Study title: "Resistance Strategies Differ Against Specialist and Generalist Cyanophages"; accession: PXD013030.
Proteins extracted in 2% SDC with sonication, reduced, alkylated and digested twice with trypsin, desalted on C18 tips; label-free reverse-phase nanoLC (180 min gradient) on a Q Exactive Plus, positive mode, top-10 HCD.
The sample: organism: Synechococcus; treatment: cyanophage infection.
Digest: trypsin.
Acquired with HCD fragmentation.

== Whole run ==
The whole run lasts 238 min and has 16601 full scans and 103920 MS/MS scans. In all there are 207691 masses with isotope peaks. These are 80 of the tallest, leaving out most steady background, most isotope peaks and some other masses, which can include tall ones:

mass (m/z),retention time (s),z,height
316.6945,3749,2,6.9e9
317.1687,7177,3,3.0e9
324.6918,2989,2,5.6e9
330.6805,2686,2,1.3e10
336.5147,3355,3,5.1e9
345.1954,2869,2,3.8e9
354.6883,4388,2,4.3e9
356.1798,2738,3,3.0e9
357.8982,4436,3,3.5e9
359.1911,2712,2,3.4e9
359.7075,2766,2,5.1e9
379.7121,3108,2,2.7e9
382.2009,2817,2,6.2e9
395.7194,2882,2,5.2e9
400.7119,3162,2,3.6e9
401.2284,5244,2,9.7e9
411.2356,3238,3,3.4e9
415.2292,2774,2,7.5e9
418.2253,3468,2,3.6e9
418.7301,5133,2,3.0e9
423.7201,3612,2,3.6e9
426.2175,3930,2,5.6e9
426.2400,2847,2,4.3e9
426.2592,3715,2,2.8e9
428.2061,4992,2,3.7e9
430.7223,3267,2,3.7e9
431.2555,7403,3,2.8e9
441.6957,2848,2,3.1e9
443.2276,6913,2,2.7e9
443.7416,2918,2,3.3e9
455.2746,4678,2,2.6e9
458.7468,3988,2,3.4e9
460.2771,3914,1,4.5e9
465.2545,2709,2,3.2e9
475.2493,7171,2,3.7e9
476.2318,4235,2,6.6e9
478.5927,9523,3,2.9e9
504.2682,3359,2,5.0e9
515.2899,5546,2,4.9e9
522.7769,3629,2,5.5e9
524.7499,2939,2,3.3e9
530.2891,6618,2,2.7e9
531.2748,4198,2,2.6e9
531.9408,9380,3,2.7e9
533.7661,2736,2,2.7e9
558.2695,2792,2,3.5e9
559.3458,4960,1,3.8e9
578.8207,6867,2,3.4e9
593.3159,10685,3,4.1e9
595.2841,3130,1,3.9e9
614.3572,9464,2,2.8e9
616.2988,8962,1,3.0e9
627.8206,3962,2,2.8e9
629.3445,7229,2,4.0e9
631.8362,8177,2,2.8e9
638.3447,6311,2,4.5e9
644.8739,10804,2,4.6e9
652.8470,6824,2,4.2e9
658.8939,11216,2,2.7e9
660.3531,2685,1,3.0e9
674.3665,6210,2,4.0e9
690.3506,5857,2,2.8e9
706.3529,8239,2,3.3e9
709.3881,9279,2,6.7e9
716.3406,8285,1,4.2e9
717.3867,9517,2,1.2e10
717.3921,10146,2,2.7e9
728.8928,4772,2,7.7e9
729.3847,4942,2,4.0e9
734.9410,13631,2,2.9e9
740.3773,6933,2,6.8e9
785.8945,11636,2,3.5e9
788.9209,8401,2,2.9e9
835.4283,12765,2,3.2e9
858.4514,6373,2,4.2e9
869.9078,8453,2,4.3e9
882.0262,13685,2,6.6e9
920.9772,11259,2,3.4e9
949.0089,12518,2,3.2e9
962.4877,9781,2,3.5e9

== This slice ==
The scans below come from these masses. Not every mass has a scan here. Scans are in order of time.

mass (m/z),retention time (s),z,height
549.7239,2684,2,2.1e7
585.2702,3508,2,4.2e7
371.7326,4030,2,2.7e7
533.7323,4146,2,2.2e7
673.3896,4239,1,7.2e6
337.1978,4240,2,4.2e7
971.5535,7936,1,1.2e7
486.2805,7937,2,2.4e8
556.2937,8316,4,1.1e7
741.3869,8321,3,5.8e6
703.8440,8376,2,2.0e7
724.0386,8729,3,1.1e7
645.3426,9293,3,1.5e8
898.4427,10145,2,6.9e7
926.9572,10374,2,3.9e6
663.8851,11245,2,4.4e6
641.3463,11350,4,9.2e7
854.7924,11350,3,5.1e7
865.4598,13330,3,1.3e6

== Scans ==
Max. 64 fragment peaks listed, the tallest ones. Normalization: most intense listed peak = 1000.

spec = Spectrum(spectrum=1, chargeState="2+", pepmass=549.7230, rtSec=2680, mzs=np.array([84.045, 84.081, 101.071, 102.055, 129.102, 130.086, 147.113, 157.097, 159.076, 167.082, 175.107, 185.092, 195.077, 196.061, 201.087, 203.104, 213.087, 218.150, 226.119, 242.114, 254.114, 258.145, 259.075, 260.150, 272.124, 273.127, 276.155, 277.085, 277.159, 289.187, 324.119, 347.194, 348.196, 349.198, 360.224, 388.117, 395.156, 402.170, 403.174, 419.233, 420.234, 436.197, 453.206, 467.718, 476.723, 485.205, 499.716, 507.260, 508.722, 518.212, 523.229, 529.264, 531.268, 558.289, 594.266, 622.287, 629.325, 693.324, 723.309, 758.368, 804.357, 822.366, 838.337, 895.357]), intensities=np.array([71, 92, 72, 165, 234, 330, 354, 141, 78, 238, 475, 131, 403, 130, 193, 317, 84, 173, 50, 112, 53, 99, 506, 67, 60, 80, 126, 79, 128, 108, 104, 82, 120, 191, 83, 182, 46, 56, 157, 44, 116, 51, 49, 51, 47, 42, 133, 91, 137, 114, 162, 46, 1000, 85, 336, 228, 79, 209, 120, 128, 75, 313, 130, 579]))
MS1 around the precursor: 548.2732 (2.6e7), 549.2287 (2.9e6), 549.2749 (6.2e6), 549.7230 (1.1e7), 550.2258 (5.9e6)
Candidate peptides: {"EM[+15.9949]EADM[+15.9949]AAAK": "90%"}
Identified fragments:
| m/z | ion |
|---|---|
| 259.075 | b2-H2O |
| 147.113 | y1 |
| 130.086 | y1-NH3 |
| 822.366 | y8 |
| 129.102 | y1-H2O |
| 622.287 | y6 |
| 693.324 | y7 |
| 388.117 | b3-H2O |
| 218.150 | y2 |
| 102.055 | a1 |
| 403.174 | y8-NH3++ |
| 758.368 | y8-CH4SO |
| 289.187 | y3 |
| 84.081 | K-NH3 immonium |
| 507.260 | y5 |
| 558.289 | y6-CH4SO |
| 213.087 | b2-CH4SO |
| 360.224 | y4 |
| 277.085 | b2 |
| 629.325 | y7-CH4SO |
| 804.357 | y8-H2O |
| 84.045 | E-H2O immonium |
| 453.206 | y9-CH4SO++ |
| 485.205 | y9++ |
Probably mixed in: TTGNEASTC[+57.0215]R (2+), giving b2 203.104, y3 436.197, y4 523.229, y5 594.266, y6 723.309

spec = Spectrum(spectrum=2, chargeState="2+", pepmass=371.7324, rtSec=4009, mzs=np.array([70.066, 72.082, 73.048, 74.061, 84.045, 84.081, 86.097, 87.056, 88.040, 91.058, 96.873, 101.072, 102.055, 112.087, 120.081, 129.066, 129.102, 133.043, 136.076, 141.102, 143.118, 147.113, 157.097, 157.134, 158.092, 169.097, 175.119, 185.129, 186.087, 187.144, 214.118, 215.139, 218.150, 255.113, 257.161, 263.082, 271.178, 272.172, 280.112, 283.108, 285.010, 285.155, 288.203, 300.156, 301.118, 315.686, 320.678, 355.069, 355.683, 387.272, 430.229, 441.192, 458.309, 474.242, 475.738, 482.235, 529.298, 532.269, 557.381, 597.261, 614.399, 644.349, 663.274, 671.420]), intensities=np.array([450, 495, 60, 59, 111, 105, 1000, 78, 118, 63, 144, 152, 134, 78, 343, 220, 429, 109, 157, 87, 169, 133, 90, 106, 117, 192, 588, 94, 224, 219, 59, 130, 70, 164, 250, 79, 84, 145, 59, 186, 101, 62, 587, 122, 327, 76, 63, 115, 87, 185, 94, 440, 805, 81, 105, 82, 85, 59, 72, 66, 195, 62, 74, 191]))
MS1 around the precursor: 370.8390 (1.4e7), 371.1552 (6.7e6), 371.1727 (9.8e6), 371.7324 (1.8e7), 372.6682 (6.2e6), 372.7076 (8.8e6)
Candidate peptides: {"AGVVQLR": "65%", "AGNILVR": "15%", "another sequence or form": "20%"}
Identified fragments, taking the likeliest candidate:
| m/z | ion |
|---|---|
| 86.097 | L/I immonium |
| 175.119 | y1 |
| 288.203 | y2 |
| 72.082 | V immonium |
| 129.066 | b2 |
| 614.399 | y5 |
| 671.420 | y6 |
| 101.072 | a2 |
| 158.092 | y1-NH3 |
| 84.045 | Q-NH3 immonium |
| 271.178 | y2-NH3 |
| 112.087 | R-NH3 immonium |

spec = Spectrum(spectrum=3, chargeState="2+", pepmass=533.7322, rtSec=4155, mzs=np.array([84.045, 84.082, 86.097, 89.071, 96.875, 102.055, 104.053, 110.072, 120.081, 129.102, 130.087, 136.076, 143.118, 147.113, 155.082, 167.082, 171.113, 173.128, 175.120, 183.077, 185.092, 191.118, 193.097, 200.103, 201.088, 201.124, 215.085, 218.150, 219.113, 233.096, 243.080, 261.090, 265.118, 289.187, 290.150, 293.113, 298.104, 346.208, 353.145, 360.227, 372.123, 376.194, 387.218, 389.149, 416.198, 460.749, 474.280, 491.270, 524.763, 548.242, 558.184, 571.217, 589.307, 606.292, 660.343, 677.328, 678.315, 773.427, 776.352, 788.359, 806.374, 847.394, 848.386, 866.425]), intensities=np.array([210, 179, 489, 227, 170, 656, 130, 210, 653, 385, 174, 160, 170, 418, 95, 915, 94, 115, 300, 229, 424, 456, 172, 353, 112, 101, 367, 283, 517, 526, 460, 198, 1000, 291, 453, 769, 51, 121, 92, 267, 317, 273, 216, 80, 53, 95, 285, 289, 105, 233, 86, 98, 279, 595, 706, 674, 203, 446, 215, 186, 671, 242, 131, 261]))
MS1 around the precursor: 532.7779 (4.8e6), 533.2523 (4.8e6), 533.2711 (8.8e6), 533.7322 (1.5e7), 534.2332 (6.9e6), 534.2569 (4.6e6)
Relative to scan 1, the neutral mass is about 31.98 Da lighter. The peaks in common include that scan's y1, y2, y3 and y4.
Candidate peptides: {"EMEADMAAAK": "99%"}
Identified fragments:
| m/z | ion |
|---|---|
| 677.328 | y7 |
| 806.374 | y8 |
| 102.055 | a1 |
| 606.292 | y6 |
| 233.096 | a2 |
| 243.080 | b2-H2O |
| 147.113 | y1 |
| 129.102 | y1-H2O |
| 372.123 | b3-H2O |
| 289.187 | y3 |
| 491.270 | y5 |
| 218.150 | y2 |
| 360.227 | y4 |
| 84.045 | E-H2O immonium |
| 261.090 | b2 |
| 788.359 | y8-H2O |
| 84.082 | K-NH3 immonium |
| 130.087 | y1-NH3 |
| 104.053 | M immonium |
| 201.124 | y2-NH3 |
| 558.184 | b5-H2O |
| 389.149 | ADMA internal |

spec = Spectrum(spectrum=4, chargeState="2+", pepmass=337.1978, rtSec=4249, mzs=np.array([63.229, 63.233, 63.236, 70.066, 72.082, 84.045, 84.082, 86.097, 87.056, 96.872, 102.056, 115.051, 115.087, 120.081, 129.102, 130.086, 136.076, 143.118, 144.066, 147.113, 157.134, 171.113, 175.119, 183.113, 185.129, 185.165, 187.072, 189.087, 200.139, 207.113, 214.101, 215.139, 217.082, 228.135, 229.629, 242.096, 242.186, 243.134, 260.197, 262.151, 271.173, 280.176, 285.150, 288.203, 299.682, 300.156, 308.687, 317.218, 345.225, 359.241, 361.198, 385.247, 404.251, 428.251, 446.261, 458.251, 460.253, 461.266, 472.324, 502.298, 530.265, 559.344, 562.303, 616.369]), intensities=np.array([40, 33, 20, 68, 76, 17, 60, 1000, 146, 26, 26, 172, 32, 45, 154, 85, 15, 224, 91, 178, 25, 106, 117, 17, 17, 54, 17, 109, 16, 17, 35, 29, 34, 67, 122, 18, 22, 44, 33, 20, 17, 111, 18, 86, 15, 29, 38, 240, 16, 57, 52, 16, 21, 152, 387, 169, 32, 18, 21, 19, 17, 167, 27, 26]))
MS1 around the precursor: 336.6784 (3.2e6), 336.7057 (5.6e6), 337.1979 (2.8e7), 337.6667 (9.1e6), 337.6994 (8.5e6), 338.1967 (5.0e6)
Candidate peptides: {"GGLEGLK": "99%"}
Identified fragments:
| m/z | ion |
|---|---|
| 86.097 | L/I immonium |
| 446.261 | y4 |
| 317.218 | y3 |
| 143.118 | GL-CO internal |
| 147.113 | y1 |
| 115.051 | b2 |
| 559.344 | y5 |
| 129.102 | y1-H2O |
| 428.251 | y4-H2O |
| 87.056 | a2 |
| 280.176 | y5++ |
| 171.113 | GL internal |
| 130.086 | y1-NH3 |
| 228.135 | b3 |
| 84.082 | K-NH3 immonium |
| 243.134 | LE internal |
| 308.687 | y6++ |
| 260.197 | y2 |
| 215.139 | LE-CO internal |
| 300.156 | GLE internal |
| 102.056 | E immonium |
| 616.369 | y6 |
| 242.186 | y2-H2O |
| 84.045 | E-H2O immonium |
| 271.173 | y5-H2O++ |
| 187.072 | EG internal |
| 200.139 | a3 |
| 299.682 | y6-H2O++ |

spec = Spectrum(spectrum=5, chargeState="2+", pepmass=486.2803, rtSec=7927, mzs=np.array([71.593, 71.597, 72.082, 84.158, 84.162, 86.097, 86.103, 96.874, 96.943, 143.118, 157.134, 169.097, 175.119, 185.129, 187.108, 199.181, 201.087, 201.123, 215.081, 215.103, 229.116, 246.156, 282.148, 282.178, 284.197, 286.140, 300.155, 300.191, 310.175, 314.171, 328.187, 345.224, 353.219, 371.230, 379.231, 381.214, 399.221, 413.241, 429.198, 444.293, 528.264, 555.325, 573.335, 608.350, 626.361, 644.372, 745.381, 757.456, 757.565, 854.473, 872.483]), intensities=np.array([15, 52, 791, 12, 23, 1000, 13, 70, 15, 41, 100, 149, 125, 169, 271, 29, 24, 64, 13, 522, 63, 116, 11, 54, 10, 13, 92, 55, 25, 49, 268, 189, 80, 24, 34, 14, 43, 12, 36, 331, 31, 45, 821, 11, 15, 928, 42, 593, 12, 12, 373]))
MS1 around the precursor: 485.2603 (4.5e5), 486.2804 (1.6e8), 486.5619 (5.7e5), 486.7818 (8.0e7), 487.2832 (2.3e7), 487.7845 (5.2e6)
Candidate peptides: {"VDLAEVVAR": "99%"}
Identified fragments:
| m/z | ion |
|---|---|
| 86.097 | L/I immonium |
| 644.372 | y6 |
| 573.335 | y5 |
| 72.082 | V immonium |
| 757.456 | y7 |
| 215.103 | b2 |
| 872.483 | y8 |
| 444.293 | y4 |
| 187.108 | a2 |
| 328.187 | b3 |
| 345.224 | y3 |
| 185.129 | LA internal |
| 175.119 | y1 |
| 246.156 | y2 |
| 157.134 | LA-CO internal |
| 300.155 | DLA internal |
| 300.191 | a3 |
| 314.171 | LAE internal |
| 555.325 | y5-H2O |
| 399.221 | b4 |
| 429.198 | DLAE internal |
| 379.231 | y7++ |
| 528.264 | b5 |
| 310.175 | b3-H2O |
| 371.230 | a4 |
| 201.087 | AE internal |
| 626.361 | y6-H2O |
| 381.214 | b4-H2O |
| 413.241 | LAEV internal |
| 854.473 | y8-H2O |

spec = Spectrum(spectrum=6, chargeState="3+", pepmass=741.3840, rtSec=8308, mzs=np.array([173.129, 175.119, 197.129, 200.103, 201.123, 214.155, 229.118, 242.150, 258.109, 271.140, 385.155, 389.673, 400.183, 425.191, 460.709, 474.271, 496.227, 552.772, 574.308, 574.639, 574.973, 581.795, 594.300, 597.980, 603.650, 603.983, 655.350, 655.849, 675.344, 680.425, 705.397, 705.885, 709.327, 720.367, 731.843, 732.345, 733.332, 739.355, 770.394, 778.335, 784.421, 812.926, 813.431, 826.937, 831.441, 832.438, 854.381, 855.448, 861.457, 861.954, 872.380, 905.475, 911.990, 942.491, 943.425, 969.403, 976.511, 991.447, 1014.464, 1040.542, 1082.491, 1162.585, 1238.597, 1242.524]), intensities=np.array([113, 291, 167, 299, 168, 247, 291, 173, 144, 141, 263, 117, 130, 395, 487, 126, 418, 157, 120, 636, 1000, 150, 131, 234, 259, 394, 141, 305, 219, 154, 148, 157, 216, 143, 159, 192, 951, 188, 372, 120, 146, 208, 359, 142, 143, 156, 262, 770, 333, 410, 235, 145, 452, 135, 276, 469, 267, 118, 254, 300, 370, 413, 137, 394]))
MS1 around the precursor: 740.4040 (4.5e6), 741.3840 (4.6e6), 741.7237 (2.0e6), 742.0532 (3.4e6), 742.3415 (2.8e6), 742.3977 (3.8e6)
Candidate peptides: {"AAGAELGITYLPDDKGRFEAK": "90%"}
Identified fragments:
| m/z | ion |
|---|---|
| 855.448 | y15++ |
| 911.990 | y16++ |
| 1162.585 | y10 |
| 770.394 | y13++ |
| 1040.542 | y19++ |
| 200.103 | b3 |
| 976.511 | y17++ |
| 201.123 | y2-NH3 |
| 581.795 | y10++ |
| 784.421 | b9 |
| 258.109 | GAE internal |
| 826.937 | y14++ |
| 271.140 | b4 |
| 400.183 | b5 |
Probably mixed in: QLC[+57.0215]LDDC[+57.0215]YQIR (2+), giving y1 175.119, b2 242.150, y5 739.355, y6 854.381, y8 1082.491, y9 1242.524

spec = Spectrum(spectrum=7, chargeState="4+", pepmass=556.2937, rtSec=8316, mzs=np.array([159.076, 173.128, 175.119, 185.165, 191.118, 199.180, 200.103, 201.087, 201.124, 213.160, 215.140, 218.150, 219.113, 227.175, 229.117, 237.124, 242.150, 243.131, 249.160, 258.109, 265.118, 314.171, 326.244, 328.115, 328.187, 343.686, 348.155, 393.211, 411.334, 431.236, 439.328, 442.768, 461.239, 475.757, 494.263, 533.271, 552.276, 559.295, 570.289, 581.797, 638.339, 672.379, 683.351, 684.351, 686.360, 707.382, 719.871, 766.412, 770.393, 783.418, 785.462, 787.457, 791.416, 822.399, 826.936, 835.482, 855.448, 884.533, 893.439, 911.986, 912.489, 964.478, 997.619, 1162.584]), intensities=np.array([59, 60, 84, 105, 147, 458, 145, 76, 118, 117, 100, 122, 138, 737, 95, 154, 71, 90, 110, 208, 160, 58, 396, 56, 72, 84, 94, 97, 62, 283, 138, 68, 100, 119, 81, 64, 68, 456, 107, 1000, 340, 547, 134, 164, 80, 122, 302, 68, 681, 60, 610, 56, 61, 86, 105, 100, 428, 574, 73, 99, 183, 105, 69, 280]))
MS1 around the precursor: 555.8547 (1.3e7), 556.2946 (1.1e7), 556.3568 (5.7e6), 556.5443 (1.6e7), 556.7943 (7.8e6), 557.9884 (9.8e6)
Same neutral mass as scan 6, in a different charge state and at about the same time. Recurring here: scan 6's b3, y10, y10++, y13++, y14++, y15++ and y16++.
Candidate peptides: {"AAGAELGITYLPDDKGRFEAK": "99%"}
Identified fragments:
| m/z | ion |
|---|---|
| 581.797 | y10++ |
| 770.393 | y13++ |
| 855.448 | y15++ |
| 638.339 | y11++ |
| 719.871 | y12++ |
| 1162.584 | y10 |
| 258.109 | GAE internal |
| 912.489 | y16++ 13C |
| 200.103 | b3 |
| 707.382 | y6 |
| 218.150 | y2 |
| 475.757 | y8++ |
| 201.124 | y2-NH3 |
| 570.289 | b7 |
| 826.936 | y14++ |
| 835.482 | y7 |
| 911.986 | y16++ |
| 348.155 | FEA internal |
| 494.263 | y4 |
| 552.276 | b7-H2O |
| 766.412 | b9-H2O |
| 533.271 | y9++ |
| 314.171 | AEL internal |
| 328.115 | PDD internal |
Probably mixed in: ILVLLQGQAR (2+), giving y1 175.119, b2 227.175, b3 326.244, y4 431.236, b4 439.328, y5 559.295, y6 672.379, y7 785.462, y8 884.533, y9 997.619

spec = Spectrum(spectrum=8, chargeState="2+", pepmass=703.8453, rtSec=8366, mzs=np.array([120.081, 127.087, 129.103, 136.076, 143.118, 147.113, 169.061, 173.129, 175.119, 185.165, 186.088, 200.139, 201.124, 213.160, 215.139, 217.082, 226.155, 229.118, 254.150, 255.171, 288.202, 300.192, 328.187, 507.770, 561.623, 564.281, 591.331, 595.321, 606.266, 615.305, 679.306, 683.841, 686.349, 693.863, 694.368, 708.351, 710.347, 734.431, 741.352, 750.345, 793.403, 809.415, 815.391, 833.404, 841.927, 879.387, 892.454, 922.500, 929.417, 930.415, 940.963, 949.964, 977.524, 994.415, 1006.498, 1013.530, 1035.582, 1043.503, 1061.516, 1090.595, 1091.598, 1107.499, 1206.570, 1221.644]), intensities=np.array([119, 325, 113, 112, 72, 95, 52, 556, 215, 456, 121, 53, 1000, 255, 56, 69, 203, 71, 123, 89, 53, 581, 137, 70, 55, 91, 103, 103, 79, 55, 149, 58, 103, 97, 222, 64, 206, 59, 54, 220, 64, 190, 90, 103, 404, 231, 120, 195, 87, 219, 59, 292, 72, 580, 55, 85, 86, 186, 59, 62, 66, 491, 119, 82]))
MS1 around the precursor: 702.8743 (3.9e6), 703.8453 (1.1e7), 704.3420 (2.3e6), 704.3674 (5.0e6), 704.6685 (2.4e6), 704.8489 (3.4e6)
Candidate peptides: {"SLVLDEADEM[+15.9949]LR": "99%"}
Identified fragments:
| m/z | ion |
|---|---|
| 201.124 | b2 |
| 300.192 | b3 |
| 994.415 | y8 |
| 173.129 | a2 |
| 1107.499 | y9 |
| 185.165 | LV-CO internal |
| 213.160 | LV internal |
| 879.387 | y7 |
| 750.345 | y6 |
| 930.415 | y8-CH4SO |
| 175.119 | y1 |
| 1043.503 | y9-CH4SO |
| 679.306 | y5 |
| 328.187 | VLD internal |
| 1206.570 | y10 |
| 686.349 | y6-CH4SO |
| 564.281 | y4 |
| 815.391 | y7-CH4SO |
| 229.118 | LD internal |
| 615.305 | y5-CH4SO |
| 288.202 | y2 |

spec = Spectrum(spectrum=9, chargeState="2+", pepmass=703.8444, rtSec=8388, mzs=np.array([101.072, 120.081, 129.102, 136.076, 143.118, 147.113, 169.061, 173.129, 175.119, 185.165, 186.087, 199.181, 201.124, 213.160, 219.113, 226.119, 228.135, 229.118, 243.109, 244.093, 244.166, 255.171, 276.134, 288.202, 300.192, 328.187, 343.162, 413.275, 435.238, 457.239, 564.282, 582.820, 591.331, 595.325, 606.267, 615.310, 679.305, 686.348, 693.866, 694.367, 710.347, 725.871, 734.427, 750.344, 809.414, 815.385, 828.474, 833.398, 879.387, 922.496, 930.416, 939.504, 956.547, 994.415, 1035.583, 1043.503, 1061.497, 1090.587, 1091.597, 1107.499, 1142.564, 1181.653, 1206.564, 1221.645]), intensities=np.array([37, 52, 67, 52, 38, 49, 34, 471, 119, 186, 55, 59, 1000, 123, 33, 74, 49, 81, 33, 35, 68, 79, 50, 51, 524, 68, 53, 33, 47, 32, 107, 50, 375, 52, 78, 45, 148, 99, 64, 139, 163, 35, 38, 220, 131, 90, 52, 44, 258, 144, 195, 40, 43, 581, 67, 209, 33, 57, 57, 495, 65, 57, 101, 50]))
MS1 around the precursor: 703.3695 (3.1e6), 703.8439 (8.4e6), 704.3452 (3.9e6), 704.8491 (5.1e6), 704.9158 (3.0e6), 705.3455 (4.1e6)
Same precursor as scan 8 and at about the same time. The peaks in common include that scan's y2, y4, y5, y6, y7, y8, y9 and y10.
Candidate peptides: {"SLVLDEADEM[+15.9949]LR": "99%"}
Identified fragments:
| m/z | ion |
|---|---|
| 201.124 | b2 |
| 994.415 | y8 |
| 300.192 | b3 |
| 1107.499 | y9 |
| 173.129 | a2 |
| 879.387 | y7 |
| 750.344 | y6 |
| 1043.503 | y9-CH4SO |
| 930.416 | y8-CH4SO |
| 185.165 | LV-CO internal |
| 679.305 | y5 |
| 213.160 | LV internal |
| 175.119 | y1 |
| 564.282 | y4 |
| 1206.564 | y10 |
| 686.348 | y6-CH4SO |
| 815.385 | y7-CH4SO |
| 229.118 | LD internal |
| 328.187 | VLD internal |
| 1142.564 | y10-CH4SO |
| 288.202 | y2 |
| 435.238 | y3 |
| 615.310 | y5-CH4SO |
| 413.275 | b4 |

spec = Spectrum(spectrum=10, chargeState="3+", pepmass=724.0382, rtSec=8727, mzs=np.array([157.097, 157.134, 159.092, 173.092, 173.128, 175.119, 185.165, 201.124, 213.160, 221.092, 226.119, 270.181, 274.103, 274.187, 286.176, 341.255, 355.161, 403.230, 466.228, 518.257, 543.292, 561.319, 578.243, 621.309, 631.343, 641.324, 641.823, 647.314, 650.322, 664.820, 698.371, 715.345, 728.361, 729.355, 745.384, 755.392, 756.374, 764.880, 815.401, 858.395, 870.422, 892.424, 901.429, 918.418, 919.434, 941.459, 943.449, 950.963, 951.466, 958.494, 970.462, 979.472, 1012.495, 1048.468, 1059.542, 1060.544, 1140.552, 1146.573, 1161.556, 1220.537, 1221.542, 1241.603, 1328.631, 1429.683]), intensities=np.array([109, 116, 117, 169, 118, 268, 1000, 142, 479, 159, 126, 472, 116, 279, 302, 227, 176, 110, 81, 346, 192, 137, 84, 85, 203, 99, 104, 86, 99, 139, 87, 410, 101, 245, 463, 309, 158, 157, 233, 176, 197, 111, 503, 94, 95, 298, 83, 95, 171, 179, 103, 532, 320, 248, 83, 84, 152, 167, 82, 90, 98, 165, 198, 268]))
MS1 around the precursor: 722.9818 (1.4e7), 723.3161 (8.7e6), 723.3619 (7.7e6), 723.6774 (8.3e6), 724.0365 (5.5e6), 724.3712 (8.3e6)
Candidate peptides: {"LVGVGDTVTSTQAADGHSWLR": "99%"}
Identified fragments:
| m/z | ion |
|---|---|
| 185.165 | a2 |
| 979.472 | y19++ |
| 901.429 | y17++ |
| 213.160 | b2 |
| 270.181 | b3 |
| 715.345 | y13++ |
| 1012.495 | y9 |
| 755.392 | y6 |
| 941.459 | y8 |
| 1429.683 | y13 |
| 175.119 | y1 |
| 815.401 | y15++ |
| 1328.631 | y12 |
| 870.422 | y7 |
| 951.466 | y18++ 13C |
| 1241.603 | y11 |
| 764.880 | y14++ |
| 1140.552 | y10 |
| 201.124 | TV internal |
| 664.820 | y12++ |
| 561.319 | y4 |
| 173.128 | TV-CO internal |
| 159.092 | W immonium |
| 274.103 | GDT internal |
| 892.424 | y17-H2O++ |
| 157.097 | VG internal |
| 970.462 | y19-H2O++ |
| 950.963 | y18++ |
| 698.371 | y5 |
| 621.309 | y11++ |

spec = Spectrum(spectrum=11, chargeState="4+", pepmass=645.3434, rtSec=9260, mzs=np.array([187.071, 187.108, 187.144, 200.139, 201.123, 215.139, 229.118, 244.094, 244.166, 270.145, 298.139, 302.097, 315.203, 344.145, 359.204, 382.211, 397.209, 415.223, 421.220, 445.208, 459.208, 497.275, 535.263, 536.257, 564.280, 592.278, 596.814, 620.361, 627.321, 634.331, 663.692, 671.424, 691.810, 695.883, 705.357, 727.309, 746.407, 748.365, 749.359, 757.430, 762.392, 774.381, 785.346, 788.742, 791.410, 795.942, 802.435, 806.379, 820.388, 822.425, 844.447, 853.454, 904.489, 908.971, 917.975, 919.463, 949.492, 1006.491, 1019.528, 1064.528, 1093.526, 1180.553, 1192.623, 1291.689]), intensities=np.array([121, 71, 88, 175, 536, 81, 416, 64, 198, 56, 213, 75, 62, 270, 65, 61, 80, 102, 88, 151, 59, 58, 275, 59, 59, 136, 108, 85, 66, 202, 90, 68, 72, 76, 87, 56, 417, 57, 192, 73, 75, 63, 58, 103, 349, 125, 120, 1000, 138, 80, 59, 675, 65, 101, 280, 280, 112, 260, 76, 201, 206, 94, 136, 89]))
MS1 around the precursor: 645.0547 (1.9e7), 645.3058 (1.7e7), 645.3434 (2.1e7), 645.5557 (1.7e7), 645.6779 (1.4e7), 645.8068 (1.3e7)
Candidate peptides: {"TALMARVEDVTVVKDFGTSLEAPK via the M+1 peak": "90%"}
Identified fragments:
| m/z | ion |
|---|---|
| 853.454 | y16++ |
| 746.407 | y14++ |
| 917.975 | y17++ |
| 344.145 | VED internal |
| 298.139 | EAP internal |
| 1064.528 | y10 |
| 244.166 | y2 |
| 1192.623 | y11 |
| 795.942 | y15++ |
| 802.435 | y8 |
| 949.492 | y9 |
| 596.814 | y11++ |
| 908.971 | y17-H2O++ |
| 1291.689 | y12 |
| 695.883 | y13++ |
| 757.430 | b14++ |
| 315.203 | y3 |
| 844.447 | y16-H2O++ |

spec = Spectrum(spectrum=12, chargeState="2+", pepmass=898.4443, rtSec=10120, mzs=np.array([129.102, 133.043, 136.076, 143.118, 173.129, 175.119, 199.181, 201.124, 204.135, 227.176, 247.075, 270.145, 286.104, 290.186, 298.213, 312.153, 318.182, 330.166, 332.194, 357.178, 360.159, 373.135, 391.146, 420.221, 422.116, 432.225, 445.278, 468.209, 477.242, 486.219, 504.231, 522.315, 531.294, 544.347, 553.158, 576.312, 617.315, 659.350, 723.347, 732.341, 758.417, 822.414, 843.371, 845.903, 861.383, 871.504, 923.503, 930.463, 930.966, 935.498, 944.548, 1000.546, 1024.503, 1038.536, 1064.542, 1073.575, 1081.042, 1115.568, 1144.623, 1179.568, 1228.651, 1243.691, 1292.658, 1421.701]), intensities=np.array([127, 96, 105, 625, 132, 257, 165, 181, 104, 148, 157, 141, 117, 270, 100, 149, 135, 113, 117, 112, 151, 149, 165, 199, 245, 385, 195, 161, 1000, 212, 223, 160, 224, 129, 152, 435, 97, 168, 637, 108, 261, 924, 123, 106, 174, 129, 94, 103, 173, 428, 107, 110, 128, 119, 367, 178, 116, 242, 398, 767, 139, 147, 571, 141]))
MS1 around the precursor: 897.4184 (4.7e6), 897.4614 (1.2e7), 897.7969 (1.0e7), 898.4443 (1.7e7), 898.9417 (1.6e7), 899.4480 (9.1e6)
Candidate peptides: {"LSSSELDEIVM[+15.9949]VGGSTR": "99%"}
Identified fragments:
| m/z | ion |
|---|---|
| 477.242 | y5 |
| 822.414 | y8 |
| 1179.568 | y11 |
| 723.347 | y7 |
| 1292.658 | y12 |
| 576.312 | y6 |
| 935.498 | y9 |
| 1064.542 | y10 |
| 758.417 | y8-CH4SO |
| 175.119 | y1 |
| 1115.568 | y11-CH4SO |
| 504.231 | b5 |
| 486.219 | b5-H2O |
| 420.221 | y4 |
| 201.124 | b2 |
| 861.383 | b8 |
| 659.350 | y7-CH4SO |
| 391.146 | SSSE internal |
| 1421.701 | y13 |
| 270.145 | b3-H2O |
| 1228.651 | y12-CH4SO |
| 173.129 | a2 |
| 871.504 | y9-CH4SO |
| 843.371 | b8-H2O |
| 330.166 | SEL internal |
| 357.178 | b4-H2O |
| 1000.546 | y10-CH4SO |
| 732.341 | b7 |
| 617.315 | b6 |

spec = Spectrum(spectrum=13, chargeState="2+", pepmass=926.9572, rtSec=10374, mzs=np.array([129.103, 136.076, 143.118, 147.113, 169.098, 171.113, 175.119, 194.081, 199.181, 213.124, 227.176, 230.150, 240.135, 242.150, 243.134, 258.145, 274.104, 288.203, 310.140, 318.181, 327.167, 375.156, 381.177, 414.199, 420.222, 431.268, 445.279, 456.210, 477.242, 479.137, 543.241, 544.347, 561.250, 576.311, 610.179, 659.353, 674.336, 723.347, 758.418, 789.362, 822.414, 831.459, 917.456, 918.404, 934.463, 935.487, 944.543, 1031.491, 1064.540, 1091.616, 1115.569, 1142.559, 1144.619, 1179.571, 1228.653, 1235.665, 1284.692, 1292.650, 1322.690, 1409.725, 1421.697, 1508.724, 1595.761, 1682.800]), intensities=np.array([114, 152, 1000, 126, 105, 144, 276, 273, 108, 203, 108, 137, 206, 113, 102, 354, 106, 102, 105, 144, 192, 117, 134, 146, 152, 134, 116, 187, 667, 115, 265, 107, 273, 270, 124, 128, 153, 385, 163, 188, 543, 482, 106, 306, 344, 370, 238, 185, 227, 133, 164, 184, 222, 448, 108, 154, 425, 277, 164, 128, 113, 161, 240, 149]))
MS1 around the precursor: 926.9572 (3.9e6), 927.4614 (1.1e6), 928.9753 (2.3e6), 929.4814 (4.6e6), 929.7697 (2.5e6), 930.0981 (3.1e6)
Relative to scan 12, the neutral mass is about 57.03 Da heavier. Shared peaks include that scan's y5, y6, y7, y8, y10, y11, y12 and y13. Shifted by that mass: scan 12's b2 to 258.145, b5 to 561.250, b6 to 674.336, b7 to 789.362, b8 to 918.404.
Candidate peptides: {"[+57.0215]-LSSSELDEIVM[+15.9949]VGGSTR": "85%", "another sequence or form": "15%"}
Identified fragments:
| m/z | ion |
|---|---|
| 143.118 | a1 |
| 477.242 | y5 |
| 822.414 | y8 |
| 1179.571 | y11 |
| 723.347 | y7 |
| 258.145 | b2 |
| 918.404 | b8 |
| 1292.650 | y12 |
| 175.119 | y1 |
| 561.250 | b5 |
| 576.311 | y6 |
| 543.241 | b5-H2O |
| 1595.761 | y15 |
| 1064.540 | y10 |
| 240.135 | b2-H2O |
| 327.167 | b3-H2O |
| 789.362 | b7 |
| 1031.491 | b9 |
| 1115.569 | y11-CH4SO |
| 758.418 | y8-CH4SO |
| 1508.724 | y14 |
| 674.336 | b6 |
| 420.222 | y4 |
| 1682.800 | y16 |
| 414.199 | b4-H2O |
| 171.113 | b1 |
| 230.150 | a2 |
| 1421.697 | y13 |
| 1228.653 | y12-CH4SO |
| 243.134 | EL internal |

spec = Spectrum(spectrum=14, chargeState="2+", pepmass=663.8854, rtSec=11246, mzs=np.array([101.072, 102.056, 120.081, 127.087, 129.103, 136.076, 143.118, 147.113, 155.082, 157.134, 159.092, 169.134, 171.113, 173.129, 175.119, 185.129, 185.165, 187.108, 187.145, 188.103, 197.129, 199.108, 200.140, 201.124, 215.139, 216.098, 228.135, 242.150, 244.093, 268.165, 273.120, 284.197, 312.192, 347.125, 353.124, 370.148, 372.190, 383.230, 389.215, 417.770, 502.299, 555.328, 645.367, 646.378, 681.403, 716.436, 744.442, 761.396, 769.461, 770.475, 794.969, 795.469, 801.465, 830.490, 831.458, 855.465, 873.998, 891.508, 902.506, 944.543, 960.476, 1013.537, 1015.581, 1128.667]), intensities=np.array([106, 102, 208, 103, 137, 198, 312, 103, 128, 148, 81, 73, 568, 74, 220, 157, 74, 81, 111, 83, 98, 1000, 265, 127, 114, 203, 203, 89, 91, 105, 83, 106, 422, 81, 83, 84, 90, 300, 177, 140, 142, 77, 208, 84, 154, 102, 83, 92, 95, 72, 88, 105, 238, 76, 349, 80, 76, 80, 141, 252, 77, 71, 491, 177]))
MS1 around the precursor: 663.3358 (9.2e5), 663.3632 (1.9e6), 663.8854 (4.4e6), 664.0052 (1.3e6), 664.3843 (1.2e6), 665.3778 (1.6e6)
Candidate peptides: {"[+26.0157]-TAIAIDTILNQK": "80%", "another sequence or form": "20%"}
Identified fragments:
| m/z | ion |
|---|---|
| 199.108 | b2 |
| 171.113 | a2 |
| 1015.581 | y9 |
| 312.192 | b3 |
| 831.458 | y7 |
| 383.230 | b4 |
| 200.140 | LN-CO internal |
| 944.543 | y8 |
| 228.135 | LN internal |
| 389.215 | y3 |
| 1128.667 | y10 |
| 185.129 | AI internal |
| 157.134 | AI-CO internal |
| 502.299 | y4 |
| 129.103 | y1-H2O |
| 215.139 | TI internal |
| 187.145 | TI-CO internal |
| 284.197 | a3 |
| 101.072 | Q immonium |
| 147.113 | y1 |
| 716.436 | y6 |
| 197.129 | TI-H2O internal |
| 372.190 | y3-NH3 |

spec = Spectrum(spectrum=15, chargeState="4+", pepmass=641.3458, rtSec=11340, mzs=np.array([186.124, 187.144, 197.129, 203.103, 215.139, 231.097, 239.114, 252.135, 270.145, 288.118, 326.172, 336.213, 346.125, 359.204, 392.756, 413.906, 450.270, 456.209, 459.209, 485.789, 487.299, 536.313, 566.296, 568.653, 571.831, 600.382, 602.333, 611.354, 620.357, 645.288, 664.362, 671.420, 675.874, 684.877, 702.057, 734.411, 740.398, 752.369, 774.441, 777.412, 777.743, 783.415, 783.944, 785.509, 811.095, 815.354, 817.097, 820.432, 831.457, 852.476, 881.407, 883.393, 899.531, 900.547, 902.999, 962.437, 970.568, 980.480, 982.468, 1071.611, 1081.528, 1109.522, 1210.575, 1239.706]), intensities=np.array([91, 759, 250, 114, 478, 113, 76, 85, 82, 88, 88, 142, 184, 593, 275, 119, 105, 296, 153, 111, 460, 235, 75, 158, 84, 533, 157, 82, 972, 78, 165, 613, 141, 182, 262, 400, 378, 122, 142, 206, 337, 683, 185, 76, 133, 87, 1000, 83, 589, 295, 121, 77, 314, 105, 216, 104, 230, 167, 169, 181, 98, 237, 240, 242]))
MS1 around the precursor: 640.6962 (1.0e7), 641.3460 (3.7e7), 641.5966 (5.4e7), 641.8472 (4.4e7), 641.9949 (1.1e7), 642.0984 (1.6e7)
Candidate peptides: {"ITEDLWTHVVEPATADLALKPSR": "99%"}
Identified fragments:
| m/z | ion |
|---|---|
| 817.097 | y22+++ |
| 620.357 | y12++ |
| 187.144 | a2 |
| 783.415 | y21+++ |
| 671.420 | y6 |
| 359.204 | y3 |
| 600.382 | y5 |
| 215.139 | b2 |
| 487.299 | y4 |
| 734.411 | y14++ |
| 740.398 | y20+++ |
| 899.531 | y8 |
| 456.209 | PATAD internal |
| 852.476 | y16++ |
| 392.756 | y7++ |
| 702.057 | y19+++ |
| 197.129 | b2-H2O |
| 1239.706 | y12 |
| 536.313 | y10++ |
| 970.568 | y9 |
| 902.999 | y17++ |
| 783.944 | y15++ |
| 346.125 | TED internal |
| 684.877 | y13++ |
| 1071.611 | y10 |
| 664.362 | y18+++ |
| 568.653 | y16+++ |
| 602.333 | y17+++ |
| 459.209 | b4 |
| 336.213 | y6++ |
| 675.874 | y13-H2O++ |
| 413.906 | y12+++ |
| 203.103 | TE-CO internal |
| 231.097 | TE internal |
| 485.789 | y9++ |
| 450.270 | y8++ |
| 288.118 | TAD internal |
| 326.172 | b3-H2O |
| 252.135 | PAT-H2O internal |
| 571.831 | y11++ |
| 611.354 | y12-H2O++ |
| 270.145 | PAT internal |
| 239.114 | TH internal |

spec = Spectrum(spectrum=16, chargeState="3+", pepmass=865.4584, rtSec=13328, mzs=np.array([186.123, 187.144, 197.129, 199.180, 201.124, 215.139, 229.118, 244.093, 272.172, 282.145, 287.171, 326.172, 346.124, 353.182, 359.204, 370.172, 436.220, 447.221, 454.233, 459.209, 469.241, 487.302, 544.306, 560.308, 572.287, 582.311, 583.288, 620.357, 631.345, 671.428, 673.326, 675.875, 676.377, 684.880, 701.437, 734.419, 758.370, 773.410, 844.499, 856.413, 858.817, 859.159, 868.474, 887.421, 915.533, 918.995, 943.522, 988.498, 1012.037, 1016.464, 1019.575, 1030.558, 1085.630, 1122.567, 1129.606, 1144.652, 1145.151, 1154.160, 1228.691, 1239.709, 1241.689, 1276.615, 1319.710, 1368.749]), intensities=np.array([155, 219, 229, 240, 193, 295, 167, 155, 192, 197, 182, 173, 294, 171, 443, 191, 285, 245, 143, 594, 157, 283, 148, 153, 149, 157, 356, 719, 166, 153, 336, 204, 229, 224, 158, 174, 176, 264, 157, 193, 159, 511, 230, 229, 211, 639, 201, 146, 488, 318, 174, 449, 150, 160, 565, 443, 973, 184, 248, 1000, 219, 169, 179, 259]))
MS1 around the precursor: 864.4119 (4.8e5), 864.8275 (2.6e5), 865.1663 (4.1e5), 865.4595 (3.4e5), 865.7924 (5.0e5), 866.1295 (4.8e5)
Candidate peptides: no peptide assigned

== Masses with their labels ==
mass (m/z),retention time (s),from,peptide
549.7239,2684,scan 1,EM[+15.9949]EADM[+15.9949]AAAK
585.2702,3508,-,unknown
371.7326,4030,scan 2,AGVVQLR (uncertain)
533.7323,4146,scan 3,EMEADMAAAK
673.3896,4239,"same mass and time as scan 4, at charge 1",GGLEGLK
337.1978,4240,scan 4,GGLEGLK
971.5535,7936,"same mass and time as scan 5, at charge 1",VDLAEVVAR
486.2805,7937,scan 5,VDLAEVVAR
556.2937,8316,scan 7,AAGAELGITYLPDDKGRFEAK
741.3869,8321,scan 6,AAGAELGITYLPDDKGRFEAK
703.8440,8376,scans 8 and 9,SLVLDEADEM[+15.9949]LR
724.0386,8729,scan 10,LVGVGDTVTSTQAADGHSWLR
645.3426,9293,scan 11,TALMARVEDVTVVKDFGTSLEAPK via the M+1 peak
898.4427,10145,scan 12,LSSSELDEIVM[+15.9949]VGGSTR
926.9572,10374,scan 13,[+57.0215]-LSSSELDEIVM[+15.9949]VGGSTR
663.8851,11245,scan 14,[+26.0157]-TAIAIDTILNQK (uncertain)
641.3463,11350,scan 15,ITEDLWTHVVEPATADLALKPSR
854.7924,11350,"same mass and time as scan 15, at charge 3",ITEDLWTHVVEPATADLALKPSR
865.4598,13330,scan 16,unknown